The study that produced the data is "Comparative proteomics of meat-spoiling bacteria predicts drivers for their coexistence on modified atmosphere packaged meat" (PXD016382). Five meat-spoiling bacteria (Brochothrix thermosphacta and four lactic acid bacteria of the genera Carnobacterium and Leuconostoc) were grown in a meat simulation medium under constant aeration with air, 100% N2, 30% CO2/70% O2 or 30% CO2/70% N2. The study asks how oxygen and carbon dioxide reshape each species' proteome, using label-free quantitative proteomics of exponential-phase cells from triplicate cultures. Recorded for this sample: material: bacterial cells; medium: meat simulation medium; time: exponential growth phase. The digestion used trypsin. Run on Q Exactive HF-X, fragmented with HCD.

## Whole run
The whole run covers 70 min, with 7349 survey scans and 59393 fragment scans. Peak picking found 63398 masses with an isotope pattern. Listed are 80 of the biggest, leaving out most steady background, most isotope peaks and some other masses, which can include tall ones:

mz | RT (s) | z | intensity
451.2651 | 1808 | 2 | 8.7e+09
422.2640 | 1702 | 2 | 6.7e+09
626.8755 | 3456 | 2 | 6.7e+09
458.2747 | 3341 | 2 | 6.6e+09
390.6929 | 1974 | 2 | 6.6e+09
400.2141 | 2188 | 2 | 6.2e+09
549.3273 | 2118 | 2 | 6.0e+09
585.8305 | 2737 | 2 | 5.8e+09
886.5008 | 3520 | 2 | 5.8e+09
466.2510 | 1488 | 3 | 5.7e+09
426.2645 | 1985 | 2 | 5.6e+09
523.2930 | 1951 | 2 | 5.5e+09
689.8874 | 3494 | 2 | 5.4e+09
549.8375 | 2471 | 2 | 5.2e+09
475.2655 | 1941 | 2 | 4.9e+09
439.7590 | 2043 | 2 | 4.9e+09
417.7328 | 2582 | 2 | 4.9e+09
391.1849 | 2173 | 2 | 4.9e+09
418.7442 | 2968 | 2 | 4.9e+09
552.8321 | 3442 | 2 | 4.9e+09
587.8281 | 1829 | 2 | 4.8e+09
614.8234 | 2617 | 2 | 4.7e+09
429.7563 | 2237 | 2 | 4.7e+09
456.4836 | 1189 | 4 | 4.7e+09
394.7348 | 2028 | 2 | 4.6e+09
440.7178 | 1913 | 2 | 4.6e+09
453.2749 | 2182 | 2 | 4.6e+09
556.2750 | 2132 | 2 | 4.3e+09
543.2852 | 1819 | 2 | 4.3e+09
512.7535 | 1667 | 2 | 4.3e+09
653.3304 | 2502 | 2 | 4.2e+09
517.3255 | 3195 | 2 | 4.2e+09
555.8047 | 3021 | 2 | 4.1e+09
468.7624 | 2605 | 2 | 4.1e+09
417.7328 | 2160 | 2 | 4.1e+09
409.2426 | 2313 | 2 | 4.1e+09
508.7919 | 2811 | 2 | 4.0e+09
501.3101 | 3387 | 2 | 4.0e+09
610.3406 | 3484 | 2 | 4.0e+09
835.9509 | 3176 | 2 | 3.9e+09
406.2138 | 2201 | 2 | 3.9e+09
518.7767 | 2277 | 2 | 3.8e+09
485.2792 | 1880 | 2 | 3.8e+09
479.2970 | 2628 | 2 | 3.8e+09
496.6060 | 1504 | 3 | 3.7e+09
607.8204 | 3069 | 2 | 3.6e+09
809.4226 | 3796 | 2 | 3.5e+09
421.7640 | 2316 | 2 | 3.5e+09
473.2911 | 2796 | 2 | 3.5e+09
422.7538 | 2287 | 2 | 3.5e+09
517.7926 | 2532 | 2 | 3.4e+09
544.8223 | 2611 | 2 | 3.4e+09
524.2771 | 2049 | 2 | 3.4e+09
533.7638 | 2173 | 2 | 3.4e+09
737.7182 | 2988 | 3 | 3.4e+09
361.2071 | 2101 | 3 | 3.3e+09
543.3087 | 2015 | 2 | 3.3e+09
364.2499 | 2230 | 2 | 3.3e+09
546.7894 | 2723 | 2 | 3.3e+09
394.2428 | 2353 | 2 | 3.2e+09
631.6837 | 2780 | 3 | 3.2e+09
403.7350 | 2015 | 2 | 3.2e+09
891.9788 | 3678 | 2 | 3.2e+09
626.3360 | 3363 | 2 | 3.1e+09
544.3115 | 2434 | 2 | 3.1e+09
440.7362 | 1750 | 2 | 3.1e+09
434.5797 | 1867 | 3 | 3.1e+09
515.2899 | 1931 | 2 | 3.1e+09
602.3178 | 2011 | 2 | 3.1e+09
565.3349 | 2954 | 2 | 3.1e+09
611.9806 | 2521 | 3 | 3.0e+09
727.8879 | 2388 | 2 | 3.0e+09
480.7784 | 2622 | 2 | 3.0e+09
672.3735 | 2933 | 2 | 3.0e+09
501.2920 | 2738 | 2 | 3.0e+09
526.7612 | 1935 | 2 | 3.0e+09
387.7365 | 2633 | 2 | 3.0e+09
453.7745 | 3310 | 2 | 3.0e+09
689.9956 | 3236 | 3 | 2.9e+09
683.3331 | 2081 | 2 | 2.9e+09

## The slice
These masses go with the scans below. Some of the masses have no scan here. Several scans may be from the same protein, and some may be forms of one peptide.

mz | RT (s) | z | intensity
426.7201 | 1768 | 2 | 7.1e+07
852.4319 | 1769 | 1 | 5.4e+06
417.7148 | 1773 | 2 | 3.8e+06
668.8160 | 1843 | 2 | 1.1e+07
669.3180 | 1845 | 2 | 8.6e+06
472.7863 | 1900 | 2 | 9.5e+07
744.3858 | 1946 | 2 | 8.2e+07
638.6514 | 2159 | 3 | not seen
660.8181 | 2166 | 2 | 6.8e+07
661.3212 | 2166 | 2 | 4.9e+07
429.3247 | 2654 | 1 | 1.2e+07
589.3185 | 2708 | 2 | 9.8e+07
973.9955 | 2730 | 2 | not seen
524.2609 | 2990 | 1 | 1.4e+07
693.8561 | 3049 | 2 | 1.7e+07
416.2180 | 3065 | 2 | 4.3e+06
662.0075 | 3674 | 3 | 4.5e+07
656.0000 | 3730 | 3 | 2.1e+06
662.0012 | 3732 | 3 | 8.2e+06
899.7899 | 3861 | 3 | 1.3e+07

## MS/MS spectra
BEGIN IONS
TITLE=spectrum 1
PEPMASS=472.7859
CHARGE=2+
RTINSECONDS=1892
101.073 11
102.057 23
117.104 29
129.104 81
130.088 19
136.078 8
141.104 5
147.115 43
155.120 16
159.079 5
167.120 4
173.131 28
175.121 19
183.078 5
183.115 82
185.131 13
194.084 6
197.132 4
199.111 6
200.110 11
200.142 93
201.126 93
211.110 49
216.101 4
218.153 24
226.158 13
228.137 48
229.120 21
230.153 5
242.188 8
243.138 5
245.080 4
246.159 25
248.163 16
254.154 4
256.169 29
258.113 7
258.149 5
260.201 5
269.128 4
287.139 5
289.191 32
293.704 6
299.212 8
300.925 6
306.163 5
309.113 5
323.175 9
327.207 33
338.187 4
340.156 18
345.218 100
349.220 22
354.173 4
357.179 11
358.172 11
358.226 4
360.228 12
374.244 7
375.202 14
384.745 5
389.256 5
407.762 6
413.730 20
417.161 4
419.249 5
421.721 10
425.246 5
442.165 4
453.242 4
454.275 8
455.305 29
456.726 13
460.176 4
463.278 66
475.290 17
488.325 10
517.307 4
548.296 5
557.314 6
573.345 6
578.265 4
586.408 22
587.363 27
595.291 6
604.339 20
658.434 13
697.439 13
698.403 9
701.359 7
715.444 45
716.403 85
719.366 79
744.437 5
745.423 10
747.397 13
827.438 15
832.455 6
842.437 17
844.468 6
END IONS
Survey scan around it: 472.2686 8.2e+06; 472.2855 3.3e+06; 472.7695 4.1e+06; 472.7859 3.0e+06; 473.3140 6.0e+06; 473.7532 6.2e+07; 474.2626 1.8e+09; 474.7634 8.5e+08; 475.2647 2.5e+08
Top candidate: TGQAVVITR (prob. 0.90)
Marked peaks: 101.073: Q immonium; 159.079: b2; 175.121: y1; 269.128: b3-H2O; 287.139: b3; 384.745: y7-H2O²⁺; 389.256: y3; 488.325: y4; 658.434: y6
Probable second peptide in the scan: VQEIVEAR, charge 2, m/z 472.27; its peaks: 228.137: b2; 246.159: y2; 375.202: y3; 587.363: y5; 716.403: y6; 844.468: y7

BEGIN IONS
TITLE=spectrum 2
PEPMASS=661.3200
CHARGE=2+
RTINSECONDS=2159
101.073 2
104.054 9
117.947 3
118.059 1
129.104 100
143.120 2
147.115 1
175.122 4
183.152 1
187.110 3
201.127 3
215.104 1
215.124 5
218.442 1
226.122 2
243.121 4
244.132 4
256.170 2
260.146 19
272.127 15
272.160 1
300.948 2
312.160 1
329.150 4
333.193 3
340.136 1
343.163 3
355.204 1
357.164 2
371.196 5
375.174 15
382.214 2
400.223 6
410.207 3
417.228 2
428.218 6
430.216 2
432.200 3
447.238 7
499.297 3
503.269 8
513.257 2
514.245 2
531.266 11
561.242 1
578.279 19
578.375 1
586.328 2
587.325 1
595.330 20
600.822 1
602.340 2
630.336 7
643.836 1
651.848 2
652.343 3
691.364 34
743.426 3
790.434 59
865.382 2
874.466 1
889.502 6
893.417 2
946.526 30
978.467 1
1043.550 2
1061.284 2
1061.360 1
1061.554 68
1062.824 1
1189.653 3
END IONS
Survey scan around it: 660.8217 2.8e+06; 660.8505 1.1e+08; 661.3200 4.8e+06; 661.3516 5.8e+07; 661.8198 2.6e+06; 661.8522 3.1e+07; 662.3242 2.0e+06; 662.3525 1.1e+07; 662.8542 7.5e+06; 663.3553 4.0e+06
Top candidate: DVQITGDDAMQK picked at isotope +1 (prob. 0.25)
Marked peaks: 101.073: Q immonium; 104.054: M immonium; 129.104: y1-H2O; 147.115: y1; 187.110: a2; 215.104: b2; 343.163: b3; 865.382: y8; 978.467: y9

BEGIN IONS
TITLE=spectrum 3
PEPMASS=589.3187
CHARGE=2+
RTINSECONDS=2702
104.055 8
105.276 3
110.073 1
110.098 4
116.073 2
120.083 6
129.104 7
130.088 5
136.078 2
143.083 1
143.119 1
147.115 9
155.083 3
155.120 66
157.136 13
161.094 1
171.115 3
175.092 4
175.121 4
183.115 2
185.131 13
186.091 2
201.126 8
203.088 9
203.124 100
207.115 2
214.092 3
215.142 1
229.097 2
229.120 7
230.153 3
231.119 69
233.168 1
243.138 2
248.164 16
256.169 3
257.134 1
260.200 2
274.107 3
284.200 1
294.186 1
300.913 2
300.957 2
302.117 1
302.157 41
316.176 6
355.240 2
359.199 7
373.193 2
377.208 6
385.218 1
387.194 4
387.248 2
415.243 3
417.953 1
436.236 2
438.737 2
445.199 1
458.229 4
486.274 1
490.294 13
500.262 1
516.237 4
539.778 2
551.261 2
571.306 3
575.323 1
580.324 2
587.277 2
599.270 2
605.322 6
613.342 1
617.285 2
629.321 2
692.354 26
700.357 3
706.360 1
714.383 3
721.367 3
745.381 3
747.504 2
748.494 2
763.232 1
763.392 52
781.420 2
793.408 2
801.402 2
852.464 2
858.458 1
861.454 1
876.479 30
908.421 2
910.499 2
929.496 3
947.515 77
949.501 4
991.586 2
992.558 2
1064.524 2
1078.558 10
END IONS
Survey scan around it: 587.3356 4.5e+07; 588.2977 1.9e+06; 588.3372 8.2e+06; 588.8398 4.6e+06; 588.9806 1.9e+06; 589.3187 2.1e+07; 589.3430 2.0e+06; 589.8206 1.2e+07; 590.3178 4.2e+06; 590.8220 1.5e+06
Top candidate: VMALASDLETK (prob. 0.99)
Marked peaks: 104.055: M immonium; 129.104: y1-H2O; 130.088: y1-NH3; 147.115: y1; 157.136: internal-AL-CO; 175.092: internal-MA-CO; 185.131: internal-AL; 201.126: internal-DL-CO; 203.088: internal-MA; 203.124: a2; 215.142: internal-LE-CO; 229.120: internal-DL; 230.153: y2-H2O; 231.119: b2; 243.138: internal-LE; 248.164: y2; 256.169: internal-ALA; 274.107: internal-ASD; 302.157: b3; 359.199: y3-H2O; 373.193: y7-H2O²⁺; 377.208: y3; 387.194: internal-LASD; 387.248: a4; 415.243: b4; 445.199: internal-SDLE; 490.294: y4; 539.778: y10²⁺; 605.322: y5; 692.354: y6; 745.381: y7-H2O; 763.392: y7; 876.479: y8; 947.515: y9; 1078.558: y10

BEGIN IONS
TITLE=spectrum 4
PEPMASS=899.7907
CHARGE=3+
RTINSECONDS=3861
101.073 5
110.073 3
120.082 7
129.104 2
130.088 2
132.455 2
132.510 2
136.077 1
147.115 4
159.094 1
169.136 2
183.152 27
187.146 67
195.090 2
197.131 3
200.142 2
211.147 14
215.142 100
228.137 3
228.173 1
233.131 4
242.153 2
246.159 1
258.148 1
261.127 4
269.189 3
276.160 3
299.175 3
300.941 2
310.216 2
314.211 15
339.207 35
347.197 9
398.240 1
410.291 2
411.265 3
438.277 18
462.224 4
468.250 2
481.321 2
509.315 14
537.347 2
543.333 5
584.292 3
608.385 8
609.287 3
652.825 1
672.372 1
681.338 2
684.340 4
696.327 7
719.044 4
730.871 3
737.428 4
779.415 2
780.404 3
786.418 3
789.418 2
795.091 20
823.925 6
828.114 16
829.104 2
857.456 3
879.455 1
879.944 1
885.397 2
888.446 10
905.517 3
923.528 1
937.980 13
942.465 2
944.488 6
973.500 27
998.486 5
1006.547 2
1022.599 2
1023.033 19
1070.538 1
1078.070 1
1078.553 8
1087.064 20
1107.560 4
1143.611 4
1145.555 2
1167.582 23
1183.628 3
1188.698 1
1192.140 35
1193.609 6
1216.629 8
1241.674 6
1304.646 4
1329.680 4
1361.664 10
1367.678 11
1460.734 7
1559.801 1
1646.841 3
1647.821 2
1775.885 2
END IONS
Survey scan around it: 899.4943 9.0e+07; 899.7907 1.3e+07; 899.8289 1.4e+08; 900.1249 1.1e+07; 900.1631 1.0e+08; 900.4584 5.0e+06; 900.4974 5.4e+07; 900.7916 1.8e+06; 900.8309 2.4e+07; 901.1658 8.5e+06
Top candidate: GHIFWDELFALPYYSANEPTVAR picked at isotope +1 (prob. 0.90)
Marked peaks: 110.073: H immonium; 120.082: F immonium; 136.077: Y immonium; 159.094: W immonium; 195.090: b2; 246.159: y2; 543.333: y5; 672.372: y6; 684.340: y12²⁺; 786.418: y7; 857.456: y8; 885.397: b7; 944.488: y9; 998.486: b8; 1107.560: y10; 1145.555: b9; 1329.680: b11; 1367.678: y12

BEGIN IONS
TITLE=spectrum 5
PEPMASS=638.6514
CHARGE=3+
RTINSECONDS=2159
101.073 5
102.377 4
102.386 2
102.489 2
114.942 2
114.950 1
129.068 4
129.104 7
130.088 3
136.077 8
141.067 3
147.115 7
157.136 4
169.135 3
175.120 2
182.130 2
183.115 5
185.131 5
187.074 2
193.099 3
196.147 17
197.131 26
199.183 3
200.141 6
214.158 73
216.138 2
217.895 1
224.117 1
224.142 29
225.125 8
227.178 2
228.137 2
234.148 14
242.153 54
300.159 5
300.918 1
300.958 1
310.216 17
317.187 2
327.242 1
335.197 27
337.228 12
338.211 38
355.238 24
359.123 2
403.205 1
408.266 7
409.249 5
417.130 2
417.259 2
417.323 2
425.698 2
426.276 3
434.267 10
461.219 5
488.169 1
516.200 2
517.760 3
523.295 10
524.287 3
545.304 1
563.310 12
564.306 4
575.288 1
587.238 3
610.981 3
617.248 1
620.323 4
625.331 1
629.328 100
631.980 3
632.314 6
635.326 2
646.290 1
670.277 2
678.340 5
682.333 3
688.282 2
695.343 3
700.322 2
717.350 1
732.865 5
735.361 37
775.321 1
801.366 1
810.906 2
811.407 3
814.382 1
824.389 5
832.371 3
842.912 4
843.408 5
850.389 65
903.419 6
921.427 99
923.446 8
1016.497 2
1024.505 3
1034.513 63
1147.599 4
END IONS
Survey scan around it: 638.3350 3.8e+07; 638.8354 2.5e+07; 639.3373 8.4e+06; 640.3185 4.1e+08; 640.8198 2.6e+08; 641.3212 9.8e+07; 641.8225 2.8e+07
Top candidate: QVGYTDVEQEKAEM(+15.99)IR picked at isotope +2 (prob. 0.50)
Marked peaks: 101.073: a1; 136.077: Y immonium; 175.120: y1; 200.141: a2; 228.137: b2; 575.288: y9²⁺; 631.980: precursor-H2O³⁺; 632.314: precursor-NH3³⁺; 635.326: y5; 646.290: b6-H2O; 682.333: y11²⁺; 732.865: y12²⁺; 810.906: y14-CH4SO²⁺; 811.407: y14-CH4SO²⁺+i; 814.382: y13²⁺; 842.912: y14²⁺; 843.408: y14²⁺+i

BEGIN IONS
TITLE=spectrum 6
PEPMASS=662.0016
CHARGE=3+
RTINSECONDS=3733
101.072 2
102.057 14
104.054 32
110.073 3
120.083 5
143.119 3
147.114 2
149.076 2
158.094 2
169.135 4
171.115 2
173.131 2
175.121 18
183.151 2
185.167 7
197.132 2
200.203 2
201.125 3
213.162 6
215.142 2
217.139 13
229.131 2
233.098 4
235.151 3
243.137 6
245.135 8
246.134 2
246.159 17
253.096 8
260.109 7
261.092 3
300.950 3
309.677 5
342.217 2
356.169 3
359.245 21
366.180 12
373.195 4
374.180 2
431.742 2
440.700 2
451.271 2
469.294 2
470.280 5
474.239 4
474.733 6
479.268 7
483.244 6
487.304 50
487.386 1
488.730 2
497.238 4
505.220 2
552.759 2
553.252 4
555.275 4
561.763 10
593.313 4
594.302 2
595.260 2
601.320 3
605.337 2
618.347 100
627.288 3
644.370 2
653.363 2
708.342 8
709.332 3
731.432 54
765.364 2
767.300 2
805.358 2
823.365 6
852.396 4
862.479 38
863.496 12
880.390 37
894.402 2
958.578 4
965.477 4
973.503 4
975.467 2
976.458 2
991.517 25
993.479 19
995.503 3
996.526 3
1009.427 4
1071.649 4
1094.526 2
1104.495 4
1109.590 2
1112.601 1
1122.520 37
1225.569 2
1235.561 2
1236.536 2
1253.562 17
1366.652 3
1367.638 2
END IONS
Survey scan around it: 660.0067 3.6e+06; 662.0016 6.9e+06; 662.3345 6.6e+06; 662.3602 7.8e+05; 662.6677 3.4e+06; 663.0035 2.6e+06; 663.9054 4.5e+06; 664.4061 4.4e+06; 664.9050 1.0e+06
Top candidate: LDHLNDN(+0.98)GLEMLMQIAR (prob. 0.98)
Marked peaks: 101.072: Q immonium; 102.057: E immonium; 104.054: M immonium; 110.073: H immonium; 143.119: internal-GL-CO; 158.094: y1-NH3; 171.115: internal-GL; 175.121: y1; 201.125: a2; 215.142: internal-LE-CO; 217.139: internal-ML-CO; 229.131: y2-NH3; 233.098: internal-EM-CO; 243.137: internal-LE; 245.135: internal-ML; 246.159: y2; 253.096: internal-DH; 260.109: internal-MQ; 261.092: internal-EM; 309.677: y5²⁺; 342.217: y3-NH3; 356.169: internal-LEM-H2O; 359.245: y3; 366.180: b3; 373.195: internal-LMQ; 374.180: internal-LEM; 431.742: y7²⁺; 440.700: b8²⁺; 451.271: a4; 469.294: y4-H2O; 470.280: y4-NH3; 479.268: b4; 487.304: y4; 488.730: b9-NH3²⁺; 497.238: b9²⁺; 505.220: internal-EMLM; 552.759: b10-H2O²⁺; 553.252: b10-NH3²⁺; 561.763: b10²⁺; 593.313: b5; 601.320: y5-NH3; 618.347: y5; 627.288: b11²⁺; 708.342: b6; 731.432: y6; 805.358: b7-H2O; 823.365: b7; 852.396: a8; 862.479: y7; 880.390: b8; 965.477: a9; 973.503: y8-H2O; 975.467: b9-H2O; 976.458: b9-NH3; 991.517: y8; 993.479: b9; 1094.526: a10; 1122.520: b10; 1225.569: a11; 1235.561: b11-H2O; 1236.536: b11-NH3; 1253.562: b11; 1366.652: b12

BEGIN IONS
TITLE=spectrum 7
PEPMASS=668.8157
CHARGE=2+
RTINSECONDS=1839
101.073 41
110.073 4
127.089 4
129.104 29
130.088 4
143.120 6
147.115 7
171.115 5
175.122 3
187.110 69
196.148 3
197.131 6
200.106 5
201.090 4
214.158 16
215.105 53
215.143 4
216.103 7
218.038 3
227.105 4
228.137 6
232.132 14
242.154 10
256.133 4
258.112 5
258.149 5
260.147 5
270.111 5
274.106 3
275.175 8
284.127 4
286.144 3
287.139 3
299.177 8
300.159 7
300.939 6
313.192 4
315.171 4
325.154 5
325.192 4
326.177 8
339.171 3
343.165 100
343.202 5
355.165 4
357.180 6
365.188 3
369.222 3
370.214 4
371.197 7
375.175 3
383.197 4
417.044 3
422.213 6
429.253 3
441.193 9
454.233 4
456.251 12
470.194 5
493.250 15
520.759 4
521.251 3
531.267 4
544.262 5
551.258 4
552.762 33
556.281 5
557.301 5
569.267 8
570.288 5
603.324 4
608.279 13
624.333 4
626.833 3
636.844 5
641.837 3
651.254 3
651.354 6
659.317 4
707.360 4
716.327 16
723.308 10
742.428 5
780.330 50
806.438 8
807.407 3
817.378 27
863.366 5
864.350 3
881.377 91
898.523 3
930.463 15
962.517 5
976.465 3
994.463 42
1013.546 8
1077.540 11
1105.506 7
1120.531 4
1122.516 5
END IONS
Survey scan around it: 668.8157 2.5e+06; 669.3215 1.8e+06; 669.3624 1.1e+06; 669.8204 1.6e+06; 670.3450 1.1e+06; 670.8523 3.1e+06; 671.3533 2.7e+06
Top candidate: DVQITGDDAM(+15.99)QK (prob. 0.99)
Marked peaks: 101.073: Q immonium; 129.104: y1-H2O; 130.088: y1-NH3; 147.115: y1; 187.110: a2; 197.131: internal-IT-H2O; 214.158: internal-QI-CO; 215.105: b2; 215.143: internal-IT; 228.137: internal-VQ; 242.154: internal-QI; 258.149: y2-NH3; 274.106: internal-TGD; 275.175: y2; 315.171: a3; 325.154: b3-H2O; 325.192: internal-QIT-H2O; 343.165: b3; 343.202: internal-QIT; 422.213: y3; 429.253: y4-CH4SO; 441.193: y8²⁺; 456.251: b4; 493.250: y4; 552.762: y10-H2O²⁺; 557.301: b5; 608.279: y5; 716.327: y7-CH4SO; 723.308: y6; 780.330: y7; 817.378: y8-CH4SO; 863.366: y8-H2O; 864.350: y8-NH3; 881.377: y8; 930.463: y9-CH4SO; 994.463: y9; 1105.506: y10-NH3; 1122.516: y10
Probable second peptide in the scan: MKDGVVIM(+15.99)NASR, charge 2, m/z 668.85; its peaks: 175.122: y1; 260.147: b2; 375.175: b3; 531.267: b5; 707.360: y6; 962.517: y9

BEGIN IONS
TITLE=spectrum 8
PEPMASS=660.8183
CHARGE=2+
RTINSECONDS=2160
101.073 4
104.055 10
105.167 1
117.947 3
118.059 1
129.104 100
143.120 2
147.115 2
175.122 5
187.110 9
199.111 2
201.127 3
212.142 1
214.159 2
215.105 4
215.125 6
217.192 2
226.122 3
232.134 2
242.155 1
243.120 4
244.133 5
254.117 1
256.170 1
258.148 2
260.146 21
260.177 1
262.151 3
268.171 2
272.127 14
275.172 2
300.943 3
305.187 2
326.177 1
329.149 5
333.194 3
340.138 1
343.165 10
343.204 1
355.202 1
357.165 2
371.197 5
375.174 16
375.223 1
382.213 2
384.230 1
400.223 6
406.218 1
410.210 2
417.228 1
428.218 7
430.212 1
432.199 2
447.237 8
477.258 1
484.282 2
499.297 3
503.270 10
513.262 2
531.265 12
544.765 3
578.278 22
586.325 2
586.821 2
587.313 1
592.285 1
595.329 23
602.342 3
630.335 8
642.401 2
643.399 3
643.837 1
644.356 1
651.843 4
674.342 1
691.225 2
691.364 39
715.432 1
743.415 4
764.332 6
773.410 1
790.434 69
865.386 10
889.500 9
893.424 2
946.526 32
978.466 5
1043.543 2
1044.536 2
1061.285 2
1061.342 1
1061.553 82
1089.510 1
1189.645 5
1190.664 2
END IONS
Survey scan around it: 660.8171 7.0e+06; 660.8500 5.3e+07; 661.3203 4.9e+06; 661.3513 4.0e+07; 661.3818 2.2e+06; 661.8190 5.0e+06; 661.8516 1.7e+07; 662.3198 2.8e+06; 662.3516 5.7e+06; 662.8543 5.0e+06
Relative to scan 7, this peptide measures about 15.99 Da lighter. The peaks in common include scan 7's b2, b3, y1 and y2. Moved by the same mass: that scan's y3 to 406.218, y4 to 477.258, y5 to 592.285, y7 to 764.332, y8 to 865.386.
Top candidate: DVQITGDDAMQK (prob. 0.90)
Marked peaks: 101.073: Q immonium; 104.055: M immonium; 129.104: y1-H2O; 147.115: y1; 187.110: a2; 215.105: b2; 258.148: y2-NH3; 275.172: y2; 343.165: b3; 406.218: y3; 477.258: y4; 544.765: y10-H2O²⁺; 592.285: y5; 764.332: y7; 865.386: y8; 978.466: y9; 1089.510: y10-NH3
Probable second peptide in the scan: MKDGVVIMNASR, charge 2, m/z 660.85; its peaks: 175.122: y1; 260.146: b2; 333.194: y3; 375.174: b3; 432.199: b4; 447.237: y4; 531.265: b5; 578.278: y5; 630.335: b6; 691.364: y6; 790.434: y7; 889.500: y8; 946.526: y9; 1061.553: y10; 1189.645: y11

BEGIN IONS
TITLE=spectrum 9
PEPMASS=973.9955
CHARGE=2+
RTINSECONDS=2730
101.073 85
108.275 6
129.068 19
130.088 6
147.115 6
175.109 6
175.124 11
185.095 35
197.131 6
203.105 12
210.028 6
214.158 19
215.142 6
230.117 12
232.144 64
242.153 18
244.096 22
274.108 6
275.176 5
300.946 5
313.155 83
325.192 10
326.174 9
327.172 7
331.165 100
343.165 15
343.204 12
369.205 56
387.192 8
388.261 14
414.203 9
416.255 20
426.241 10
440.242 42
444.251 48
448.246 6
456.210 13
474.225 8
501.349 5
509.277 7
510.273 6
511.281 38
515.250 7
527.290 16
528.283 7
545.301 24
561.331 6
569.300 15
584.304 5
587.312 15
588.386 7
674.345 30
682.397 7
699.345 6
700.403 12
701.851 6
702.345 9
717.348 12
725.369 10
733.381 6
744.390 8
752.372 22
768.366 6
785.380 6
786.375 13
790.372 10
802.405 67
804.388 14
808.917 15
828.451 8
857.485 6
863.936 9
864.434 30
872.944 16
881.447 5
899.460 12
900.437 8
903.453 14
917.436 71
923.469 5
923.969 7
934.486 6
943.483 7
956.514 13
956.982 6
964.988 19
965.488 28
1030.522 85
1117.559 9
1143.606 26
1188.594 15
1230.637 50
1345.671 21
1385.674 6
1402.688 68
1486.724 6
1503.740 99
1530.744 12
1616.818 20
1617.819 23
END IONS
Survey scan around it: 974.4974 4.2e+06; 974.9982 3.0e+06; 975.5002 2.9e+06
Top candidate: TTQITGDSIIDQYAAHGR (prob. 0.99)
Marked peaks: 101.073: Q immonium; 175.109: a2; 185.095: b2-H2O; 197.131: internal-IT-H2O; 203.105: b2; 214.158: internal-QI-CO; 215.142: internal-IT; 230.117: internal-TQ; 232.144: y2; 242.153: internal-QI; 244.096: internal-DQ; 274.108: internal-TGD; 313.155: b3-H2O; 325.192: internal-TQI-H2O; 331.165: b3; 343.204: internal-TQI; 369.205: y3; 387.192: internal-ITGD; 416.255: a4; 426.241: b4-H2O; 440.242: y4; 444.251: b4; 511.281: y5; 527.290: b5-H2O; 545.301: b5; 674.345: y6; 699.345: b7-H2O; 701.851: y13²⁺; 717.348: b7; 752.372: y14²⁺; 785.380: y7-NH3; 786.375: b8-H2O; 802.405: y7; 804.388: b8; 808.917: y15²⁺; 863.936: y16-H2O²⁺; 864.434: y16-NH3²⁺; 872.944: y16²⁺; 899.460: b9-H2O; 900.437: b9-NH3; 917.436: y8; 923.469: y17²⁺; 923.969: y17²⁺+i; 964.988: precursor-H2O²⁺; 965.488: precursor-NH3²⁺; 1030.522: y9; 1143.606: y10; 1230.637: y11; 1345.671: y12; 1385.674: y13-NH3; 1402.688: y13; 1486.724: y14-NH3; 1503.740: y14; 1616.818: y15; 1617.819: y15+i

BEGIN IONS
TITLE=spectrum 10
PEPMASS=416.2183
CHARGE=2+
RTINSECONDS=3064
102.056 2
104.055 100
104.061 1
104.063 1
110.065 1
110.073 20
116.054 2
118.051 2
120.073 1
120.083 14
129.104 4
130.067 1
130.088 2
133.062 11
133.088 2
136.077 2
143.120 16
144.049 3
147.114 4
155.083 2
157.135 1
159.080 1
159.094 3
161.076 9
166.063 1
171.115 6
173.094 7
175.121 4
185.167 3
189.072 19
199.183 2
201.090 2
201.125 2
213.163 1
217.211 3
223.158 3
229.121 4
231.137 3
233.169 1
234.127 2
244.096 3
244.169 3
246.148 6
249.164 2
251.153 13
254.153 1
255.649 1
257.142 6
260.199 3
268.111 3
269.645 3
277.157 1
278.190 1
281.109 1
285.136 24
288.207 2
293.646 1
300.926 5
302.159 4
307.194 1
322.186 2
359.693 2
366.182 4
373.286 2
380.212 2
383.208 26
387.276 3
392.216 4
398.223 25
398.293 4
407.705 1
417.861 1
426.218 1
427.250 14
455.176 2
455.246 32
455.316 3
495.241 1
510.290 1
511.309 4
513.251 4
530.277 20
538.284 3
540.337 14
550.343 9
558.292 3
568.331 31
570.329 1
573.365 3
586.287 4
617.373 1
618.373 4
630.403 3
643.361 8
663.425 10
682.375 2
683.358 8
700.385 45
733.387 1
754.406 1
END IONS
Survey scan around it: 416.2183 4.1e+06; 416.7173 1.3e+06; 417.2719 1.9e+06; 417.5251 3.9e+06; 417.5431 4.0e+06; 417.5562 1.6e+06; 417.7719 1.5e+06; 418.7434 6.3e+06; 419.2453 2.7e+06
Top candidate: MGIFHLN (prob. 0.99)
Marked peaks: 104.055: M immonium; 110.073: H immonium; 120.083: F immonium; 133.062: y1; 143.120: internal-GI-CO; 161.076: a2; 171.115: internal-GI; 189.072: b2; 223.158: internal-HL-CO; 229.121: y2-NH3; 246.148: y2; 251.153: internal-HL; 257.142: internal-FH-CO; 285.136: internal-FH; 293.646: b5²⁺; 302.159: b3; 322.186: y5²⁺; 366.182: y3-NH3; 383.208: y3; 398.223: internal-IFH; 407.705: precursor-NH3²⁺; 455.246: internal-GIFH; 511.309: internal-IFHL; 513.251: y4-NH3; 530.277: y4; 558.292: a5; 586.287: b5; 643.361: y5; 683.358: y6-NH3; 700.385: y6

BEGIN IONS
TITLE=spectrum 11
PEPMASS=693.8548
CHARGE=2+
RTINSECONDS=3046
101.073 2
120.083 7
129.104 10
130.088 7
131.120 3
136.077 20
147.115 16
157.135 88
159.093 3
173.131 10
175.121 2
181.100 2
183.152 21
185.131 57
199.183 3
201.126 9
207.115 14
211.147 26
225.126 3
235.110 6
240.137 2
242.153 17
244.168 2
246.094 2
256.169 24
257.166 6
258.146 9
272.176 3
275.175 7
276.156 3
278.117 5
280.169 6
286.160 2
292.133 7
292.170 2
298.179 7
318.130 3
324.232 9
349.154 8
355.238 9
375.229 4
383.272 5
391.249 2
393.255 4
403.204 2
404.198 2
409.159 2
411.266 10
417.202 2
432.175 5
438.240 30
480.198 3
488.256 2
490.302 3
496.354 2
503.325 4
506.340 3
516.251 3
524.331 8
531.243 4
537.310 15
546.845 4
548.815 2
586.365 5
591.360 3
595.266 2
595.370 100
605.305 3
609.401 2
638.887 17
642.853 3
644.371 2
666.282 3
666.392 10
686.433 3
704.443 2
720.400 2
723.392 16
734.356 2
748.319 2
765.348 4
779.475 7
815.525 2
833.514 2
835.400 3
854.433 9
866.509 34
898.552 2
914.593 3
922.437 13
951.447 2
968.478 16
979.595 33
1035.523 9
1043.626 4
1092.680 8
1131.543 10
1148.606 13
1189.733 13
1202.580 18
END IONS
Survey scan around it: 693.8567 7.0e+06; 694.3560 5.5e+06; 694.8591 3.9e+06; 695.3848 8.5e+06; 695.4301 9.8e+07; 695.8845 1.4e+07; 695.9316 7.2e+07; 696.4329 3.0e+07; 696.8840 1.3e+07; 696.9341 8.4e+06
Top candidate: AIAYNMWVYQK (prob. 0.99)
Marked peaks: 101.073: Q immonium; 129.104: y1-H2O; 130.088: y1-NH3; 136.077: Y immonium; 147.115: y1; 157.135: a2; 159.093: W immonium; 185.131: b2; 256.169: b3; 257.166: y2-H2O; 258.146: y2-NH3; 275.175: y2; 349.154: internal-AYN; 409.159: internal-YNM; 417.202: internal-MWV; 432.175: internal-NMW; 438.240: y3; 480.198: internal-AYNM; 516.251: b5-NH3; 531.243: internal-NMWV; 537.310: y4; 723.392: y5; 854.433: y6; 951.447: y7-NH3; 968.478: y7; 1131.543: y8; 1202.580: y9

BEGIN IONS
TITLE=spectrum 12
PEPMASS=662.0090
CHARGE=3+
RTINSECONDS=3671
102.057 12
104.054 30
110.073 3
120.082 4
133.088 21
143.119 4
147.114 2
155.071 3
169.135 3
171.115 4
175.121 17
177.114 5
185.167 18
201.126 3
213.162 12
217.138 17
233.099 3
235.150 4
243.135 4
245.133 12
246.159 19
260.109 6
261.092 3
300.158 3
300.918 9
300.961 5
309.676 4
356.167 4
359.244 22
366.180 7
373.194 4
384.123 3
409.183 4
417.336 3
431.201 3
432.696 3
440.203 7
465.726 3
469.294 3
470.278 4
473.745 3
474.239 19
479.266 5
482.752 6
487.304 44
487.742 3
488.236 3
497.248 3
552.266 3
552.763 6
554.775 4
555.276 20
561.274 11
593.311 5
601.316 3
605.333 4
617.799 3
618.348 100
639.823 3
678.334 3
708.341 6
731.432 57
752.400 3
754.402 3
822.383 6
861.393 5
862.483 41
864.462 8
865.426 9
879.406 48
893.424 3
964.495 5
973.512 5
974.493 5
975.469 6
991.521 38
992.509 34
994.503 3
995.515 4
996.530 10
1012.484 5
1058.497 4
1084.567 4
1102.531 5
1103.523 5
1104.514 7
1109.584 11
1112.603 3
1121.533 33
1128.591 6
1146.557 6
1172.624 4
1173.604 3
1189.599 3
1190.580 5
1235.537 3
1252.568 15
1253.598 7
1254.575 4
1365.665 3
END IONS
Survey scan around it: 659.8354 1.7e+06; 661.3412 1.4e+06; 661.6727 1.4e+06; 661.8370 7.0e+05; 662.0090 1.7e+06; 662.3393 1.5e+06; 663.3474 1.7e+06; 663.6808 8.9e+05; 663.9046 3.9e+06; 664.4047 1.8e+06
Top candidate: LDHLNDNGLEMLMQIAR picked at isotope +1 (prob. 0.99)
Marked peaks: 102.057: E immonium; 104.054: M immonium; 110.073: H immonium; 143.119: internal-GL-CO; 171.115: internal-GL; 175.121: y1; 201.126: a2; 217.138: internal-ML-CO; 233.099: internal-EM-CO; 243.135: internal-LE; 245.133: internal-ML; 246.159: y2; 260.109: internal-MQ; 261.092: internal-EM; 300.158: internal-GLE; 309.676: y5²⁺; 359.244: y3; 366.180: b3; 373.194: internal-LMQ; 431.201: b8-H2O²⁺; 440.203: b8²⁺; 469.294: y4-H2O; 470.278: y4-NH3; 479.266: b4; 487.304: y4; 487.742: b9-H2O²⁺; 488.236: b9-NH3²⁺; 552.266: b10-H2O²⁺; 552.763: b10-NH3²⁺; 561.274: b10²⁺; 593.311: b5; 601.316: y5-NH3; 618.348: y5; 708.341: b6; 731.432: y6; 822.383: b7; 861.393: b8-H2O; 862.483: y7; 879.406: b8; 973.512: y8-H2O; 974.493: y8-NH3; 975.469: b9-NH3; 991.521: y8; 1103.523: b10-H2O; 1104.514: b10-NH3; 1121.533: b10; 1235.537: b11-NH3; 1252.568: b11; 1365.665: b12

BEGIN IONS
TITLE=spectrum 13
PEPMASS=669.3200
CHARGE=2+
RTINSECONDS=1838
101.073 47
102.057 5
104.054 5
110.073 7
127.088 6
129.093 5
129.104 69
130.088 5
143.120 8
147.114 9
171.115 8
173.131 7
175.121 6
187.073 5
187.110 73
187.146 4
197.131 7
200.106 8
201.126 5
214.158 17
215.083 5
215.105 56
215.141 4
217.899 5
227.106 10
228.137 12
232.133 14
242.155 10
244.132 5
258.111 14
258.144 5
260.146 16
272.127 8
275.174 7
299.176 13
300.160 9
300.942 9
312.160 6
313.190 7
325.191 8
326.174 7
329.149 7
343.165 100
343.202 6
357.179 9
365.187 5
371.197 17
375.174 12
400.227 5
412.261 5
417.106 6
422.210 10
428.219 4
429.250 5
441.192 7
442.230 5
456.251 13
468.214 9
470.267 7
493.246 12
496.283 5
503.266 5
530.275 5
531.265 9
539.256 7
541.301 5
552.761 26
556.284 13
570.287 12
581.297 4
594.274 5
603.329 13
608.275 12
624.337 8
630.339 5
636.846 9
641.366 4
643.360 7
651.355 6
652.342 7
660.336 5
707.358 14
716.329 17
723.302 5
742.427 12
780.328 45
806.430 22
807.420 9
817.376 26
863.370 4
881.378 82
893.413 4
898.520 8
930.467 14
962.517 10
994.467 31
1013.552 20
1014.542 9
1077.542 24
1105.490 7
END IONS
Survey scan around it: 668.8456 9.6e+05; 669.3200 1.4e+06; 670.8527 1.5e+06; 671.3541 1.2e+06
Top candidate: DVQITGDDAM(+15.99)QK picked at isotope +1 (prob. 0.99)
Marked peaks: 101.073: Q immonium; 104.054: M immonium; 129.104: y1-H2O; 130.088: y1-NH3; 147.114: y1; 187.110: a2; 215.105: b2; 258.144: y2-NH3; 275.174: y2; 325.191: internal-QIT-H2O; 343.165: b3; 343.202: internal-QIT; 422.210: y3; 429.250: y4-CH4SO; 441.192: y8²⁺; 456.251: b4; 493.246: y4; 552.761: y10-H2O²⁺; 608.275: y5; 716.329: y7-CH4SO; 723.302: y6; 780.328: y7; 817.376: y8-CH4SO; 863.370: y8-H2O; 881.378: y8; 930.467: y9-CH4SO; 994.467: y9; 1105.490: y10-NH3

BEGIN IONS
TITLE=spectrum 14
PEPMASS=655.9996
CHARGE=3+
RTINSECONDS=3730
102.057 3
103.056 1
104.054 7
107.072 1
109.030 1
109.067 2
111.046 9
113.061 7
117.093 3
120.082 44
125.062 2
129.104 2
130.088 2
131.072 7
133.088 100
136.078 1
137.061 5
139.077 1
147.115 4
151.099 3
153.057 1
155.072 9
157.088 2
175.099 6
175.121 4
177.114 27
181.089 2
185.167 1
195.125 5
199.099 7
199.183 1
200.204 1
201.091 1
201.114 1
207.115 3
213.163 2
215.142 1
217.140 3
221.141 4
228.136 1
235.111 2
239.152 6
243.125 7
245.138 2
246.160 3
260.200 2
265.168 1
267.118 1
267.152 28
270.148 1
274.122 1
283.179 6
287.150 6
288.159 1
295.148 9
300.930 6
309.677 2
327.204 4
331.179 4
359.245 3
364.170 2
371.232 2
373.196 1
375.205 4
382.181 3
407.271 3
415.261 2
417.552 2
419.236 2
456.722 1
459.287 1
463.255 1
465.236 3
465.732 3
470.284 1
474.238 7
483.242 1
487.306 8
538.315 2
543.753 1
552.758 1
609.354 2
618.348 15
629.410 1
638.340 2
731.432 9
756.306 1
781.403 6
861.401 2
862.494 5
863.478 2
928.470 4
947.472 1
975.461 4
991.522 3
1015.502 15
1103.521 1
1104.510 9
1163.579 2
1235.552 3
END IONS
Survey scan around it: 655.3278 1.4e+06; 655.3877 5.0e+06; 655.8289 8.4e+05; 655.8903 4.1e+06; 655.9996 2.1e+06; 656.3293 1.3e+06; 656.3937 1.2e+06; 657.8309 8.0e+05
Top candidate: LDHLN(-17.03)DNGLEMLMQIAR (prob. 0.30); alternatively LDHLNDN(-17.03)GLEMLMQIAR (prob. 0.10)
Marked peaks under the best match: 102.057: E immonium; 104.054: M immonium; 175.121: y1; 246.160: y2; 309.677: y5²⁺; 359.245: y3; 470.284: y4-NH3; 487.306: y4; 543.753: b10-H2O²⁺; 552.758: b10²⁺; 618.348: y5; 638.340: y11²⁺; 731.432: y6; 947.472: a9; 975.461: b9; 991.522: y8; 1104.510: b10; 1235.552: b11

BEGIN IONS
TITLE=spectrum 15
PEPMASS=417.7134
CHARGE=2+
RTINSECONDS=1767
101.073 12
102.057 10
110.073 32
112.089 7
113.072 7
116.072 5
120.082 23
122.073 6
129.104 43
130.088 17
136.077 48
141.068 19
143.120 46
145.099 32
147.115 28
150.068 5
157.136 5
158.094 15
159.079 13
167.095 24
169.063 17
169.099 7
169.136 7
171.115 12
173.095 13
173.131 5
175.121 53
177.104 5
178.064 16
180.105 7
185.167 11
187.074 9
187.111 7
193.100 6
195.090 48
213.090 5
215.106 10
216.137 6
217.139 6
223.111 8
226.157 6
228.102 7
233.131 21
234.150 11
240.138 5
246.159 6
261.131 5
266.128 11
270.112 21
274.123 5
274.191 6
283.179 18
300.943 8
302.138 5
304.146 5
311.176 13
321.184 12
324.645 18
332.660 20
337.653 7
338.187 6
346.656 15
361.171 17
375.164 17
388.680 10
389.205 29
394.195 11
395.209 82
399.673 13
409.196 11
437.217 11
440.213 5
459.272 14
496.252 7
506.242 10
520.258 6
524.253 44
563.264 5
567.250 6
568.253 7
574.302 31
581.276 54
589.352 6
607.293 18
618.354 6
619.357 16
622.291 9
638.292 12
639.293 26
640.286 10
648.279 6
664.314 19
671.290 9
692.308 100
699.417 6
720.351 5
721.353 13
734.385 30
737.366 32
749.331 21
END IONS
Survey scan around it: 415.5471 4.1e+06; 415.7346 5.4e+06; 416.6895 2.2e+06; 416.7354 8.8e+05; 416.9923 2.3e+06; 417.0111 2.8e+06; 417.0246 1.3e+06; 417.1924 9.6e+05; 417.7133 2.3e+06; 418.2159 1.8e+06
Top candidate: GLT(-18.01)GEGYR (prob. 0.90)
Marked peaks: 102.057: E immonium; 112.089: R-NH3 immonium; 136.077: Y immonium; 143.120: a2; 158.094: y1-NH3; 171.115: b2; 175.121: y1; 226.157: a3; 270.112: internal-T(-18.01)GE; 283.179: a4; 311.176: b4; 332.660: y6²⁺; 338.187: y2; 389.205: y7²⁺; 395.209: y3; 506.242: y4-H2O; 524.253: y4; 563.264: y5-H2O; 581.276: y5; 664.314: y6

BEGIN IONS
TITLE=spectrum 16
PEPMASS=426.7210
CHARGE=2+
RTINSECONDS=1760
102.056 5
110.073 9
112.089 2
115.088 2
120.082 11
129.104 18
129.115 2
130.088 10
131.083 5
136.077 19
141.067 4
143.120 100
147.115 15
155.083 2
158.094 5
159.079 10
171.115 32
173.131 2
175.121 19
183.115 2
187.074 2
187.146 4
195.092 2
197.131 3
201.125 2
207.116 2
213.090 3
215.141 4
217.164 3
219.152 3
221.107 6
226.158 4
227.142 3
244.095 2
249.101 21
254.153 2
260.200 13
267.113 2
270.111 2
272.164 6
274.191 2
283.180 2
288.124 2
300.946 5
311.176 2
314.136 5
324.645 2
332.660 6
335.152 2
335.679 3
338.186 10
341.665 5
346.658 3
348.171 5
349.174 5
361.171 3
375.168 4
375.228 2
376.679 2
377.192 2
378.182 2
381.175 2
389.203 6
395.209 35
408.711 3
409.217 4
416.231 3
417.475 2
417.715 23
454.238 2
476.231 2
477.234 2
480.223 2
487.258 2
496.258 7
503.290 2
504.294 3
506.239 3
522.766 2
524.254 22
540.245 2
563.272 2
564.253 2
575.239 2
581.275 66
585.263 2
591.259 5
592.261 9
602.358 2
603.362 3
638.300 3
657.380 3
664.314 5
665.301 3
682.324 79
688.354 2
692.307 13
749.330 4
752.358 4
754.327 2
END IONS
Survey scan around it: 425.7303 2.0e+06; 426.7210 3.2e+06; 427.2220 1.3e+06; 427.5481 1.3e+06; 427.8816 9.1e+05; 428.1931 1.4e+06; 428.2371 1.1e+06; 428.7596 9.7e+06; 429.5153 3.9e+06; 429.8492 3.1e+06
Against scan 15, this peptide measures about 18.02 Da heavier. Recurring here: that scan's b2, y1, y2, y3, y4 and y5. Moved by the same mass, divided by the ion's charge: that scan's y6 to 682.324, y6²⁺ to 341.665.
Top candidate: GLTGEGYR (prob. 0.99)
Marked peaks: 102.056: E immonium; 112.089: R-NH3 immonium; 129.115: R immonium; 131.083: internal-TG-CO; 136.077: Y immonium; 141.067: internal-TG-H2O; 143.120: a2; 158.094: y1-NH3; 159.079: internal-TG; 171.115: b2; 175.121: y1; 187.074: internal-GE; 187.146: internal-LT-CO; 197.131: internal-LT-H2O; 215.141: internal-LT; 244.095: internal-GEG; 254.153: b3-H2O; 270.111: internal-TGE-H2O; 272.164: b3; 288.124: internal-TGE; 311.176: b4-H2O; 332.660: y6-H2O²⁺; 338.186: y2; 341.665: y6²⁺; 378.182: y3-NH3; 389.203: y7-H2O²⁺; 395.209: y3; 417.715: precursor-H2O²⁺; 506.239: y4-H2O; 524.254: y4; 564.253: y5-NH3; 581.275: y5; 664.314: y6-H2O; 665.301: y6-NH3; 682.324: y6

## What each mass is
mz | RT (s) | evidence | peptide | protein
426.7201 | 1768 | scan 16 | GLTGEGYR | Trehalose 6-phosphate phosphorylase (A0ABM9V721)
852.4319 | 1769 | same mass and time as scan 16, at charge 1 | GLTGEGYR | Trehalose 6-phosphate phosphorylase (A0ABM9V721)
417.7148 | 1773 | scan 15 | GLT(-18.01)GEGYR | Trehalose 6-phosphate phosphorylase (A0ABM9V721)
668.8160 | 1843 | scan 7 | DVQITGDDAM(+15.99)QK | Trehalose 6-phosphate phosphorylase (A0ABM9V721)
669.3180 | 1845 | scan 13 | DVQITGDDAM(+15.99)QK picked at isotope +1 | Trehalose 6-phosphate phosphorylase (A0ABM9V721)
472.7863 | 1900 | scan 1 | TGQAVVITR | Trehalose 6-phosphate phosphorylase (A0ABM9V721)
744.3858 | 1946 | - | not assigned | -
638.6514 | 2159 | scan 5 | QVGYTDVEQEKAEM(+15.99)IR picked at isotope +2 (only a guess) | Trehalose 6-phosphate phosphorylase (A0ABM9V721), if the peptide is right
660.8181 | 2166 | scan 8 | DVQITGDDAMQK | Trehalose 6-phosphate phosphorylase (A0ABM9V721)
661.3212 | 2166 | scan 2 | DVQITGDDAMQK picked at isotope +1 (only a guess) | Trehalose 6-phosphate phosphorylase (A0ABM9V721), if the peptide is right
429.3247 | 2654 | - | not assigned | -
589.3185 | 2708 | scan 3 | VMALASDLETK | Trehalose 6-phosphate phosphorylase (A0ABM9V721)
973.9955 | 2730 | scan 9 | TTQITGDSIIDQYAAHGR | Trehalose 6-phosphate phosphorylase (A0ABM9V721)
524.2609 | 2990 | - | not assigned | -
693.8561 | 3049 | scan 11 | AIAYNMWVYQK | Trehalose 6-phosphate phosphorylase (A0ABM9V721)
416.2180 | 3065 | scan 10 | MGIFHLN | Trehalose 6-phosphate phosphorylase (A0ABM9V721)
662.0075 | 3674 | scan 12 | LDHLNDNGLEMLMQIAR picked at isotope +1 | Trehalose 6-phosphate phosphorylase (A0ABM9V721)
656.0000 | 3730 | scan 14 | LDHLN(-17.03)DNGLEMLMQIAR (only a guess) | Trehalose 6-phosphate phosphorylase (A0ABM9V721), if the peptide is right
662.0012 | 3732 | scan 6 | LDHLNDN(+0.98)GLEMLMQIAR | Trehalose 6-phosphate phosphorylase (A0ABM9V721)
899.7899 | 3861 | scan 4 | GHIFWDELFALPYYSANEPTVAR picked at isotope +1 | Trehalose 6-phosphate phosphorylase (A0ABM9V721)

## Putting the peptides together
- Scans 1, 3, 4, 6, 7, 8, 9, 10, 11, 12, 13, 15 and 16: 9 peptides of Trehalose 6-phosphate phosphorylase (C122C_1552, A0ABM9V721). These scans cover residues 222-259, 294-305, 309-315, 334-364, 429-439 and 444-460 of its 790 residues. Scans 2, 5 and 14 may belong here too.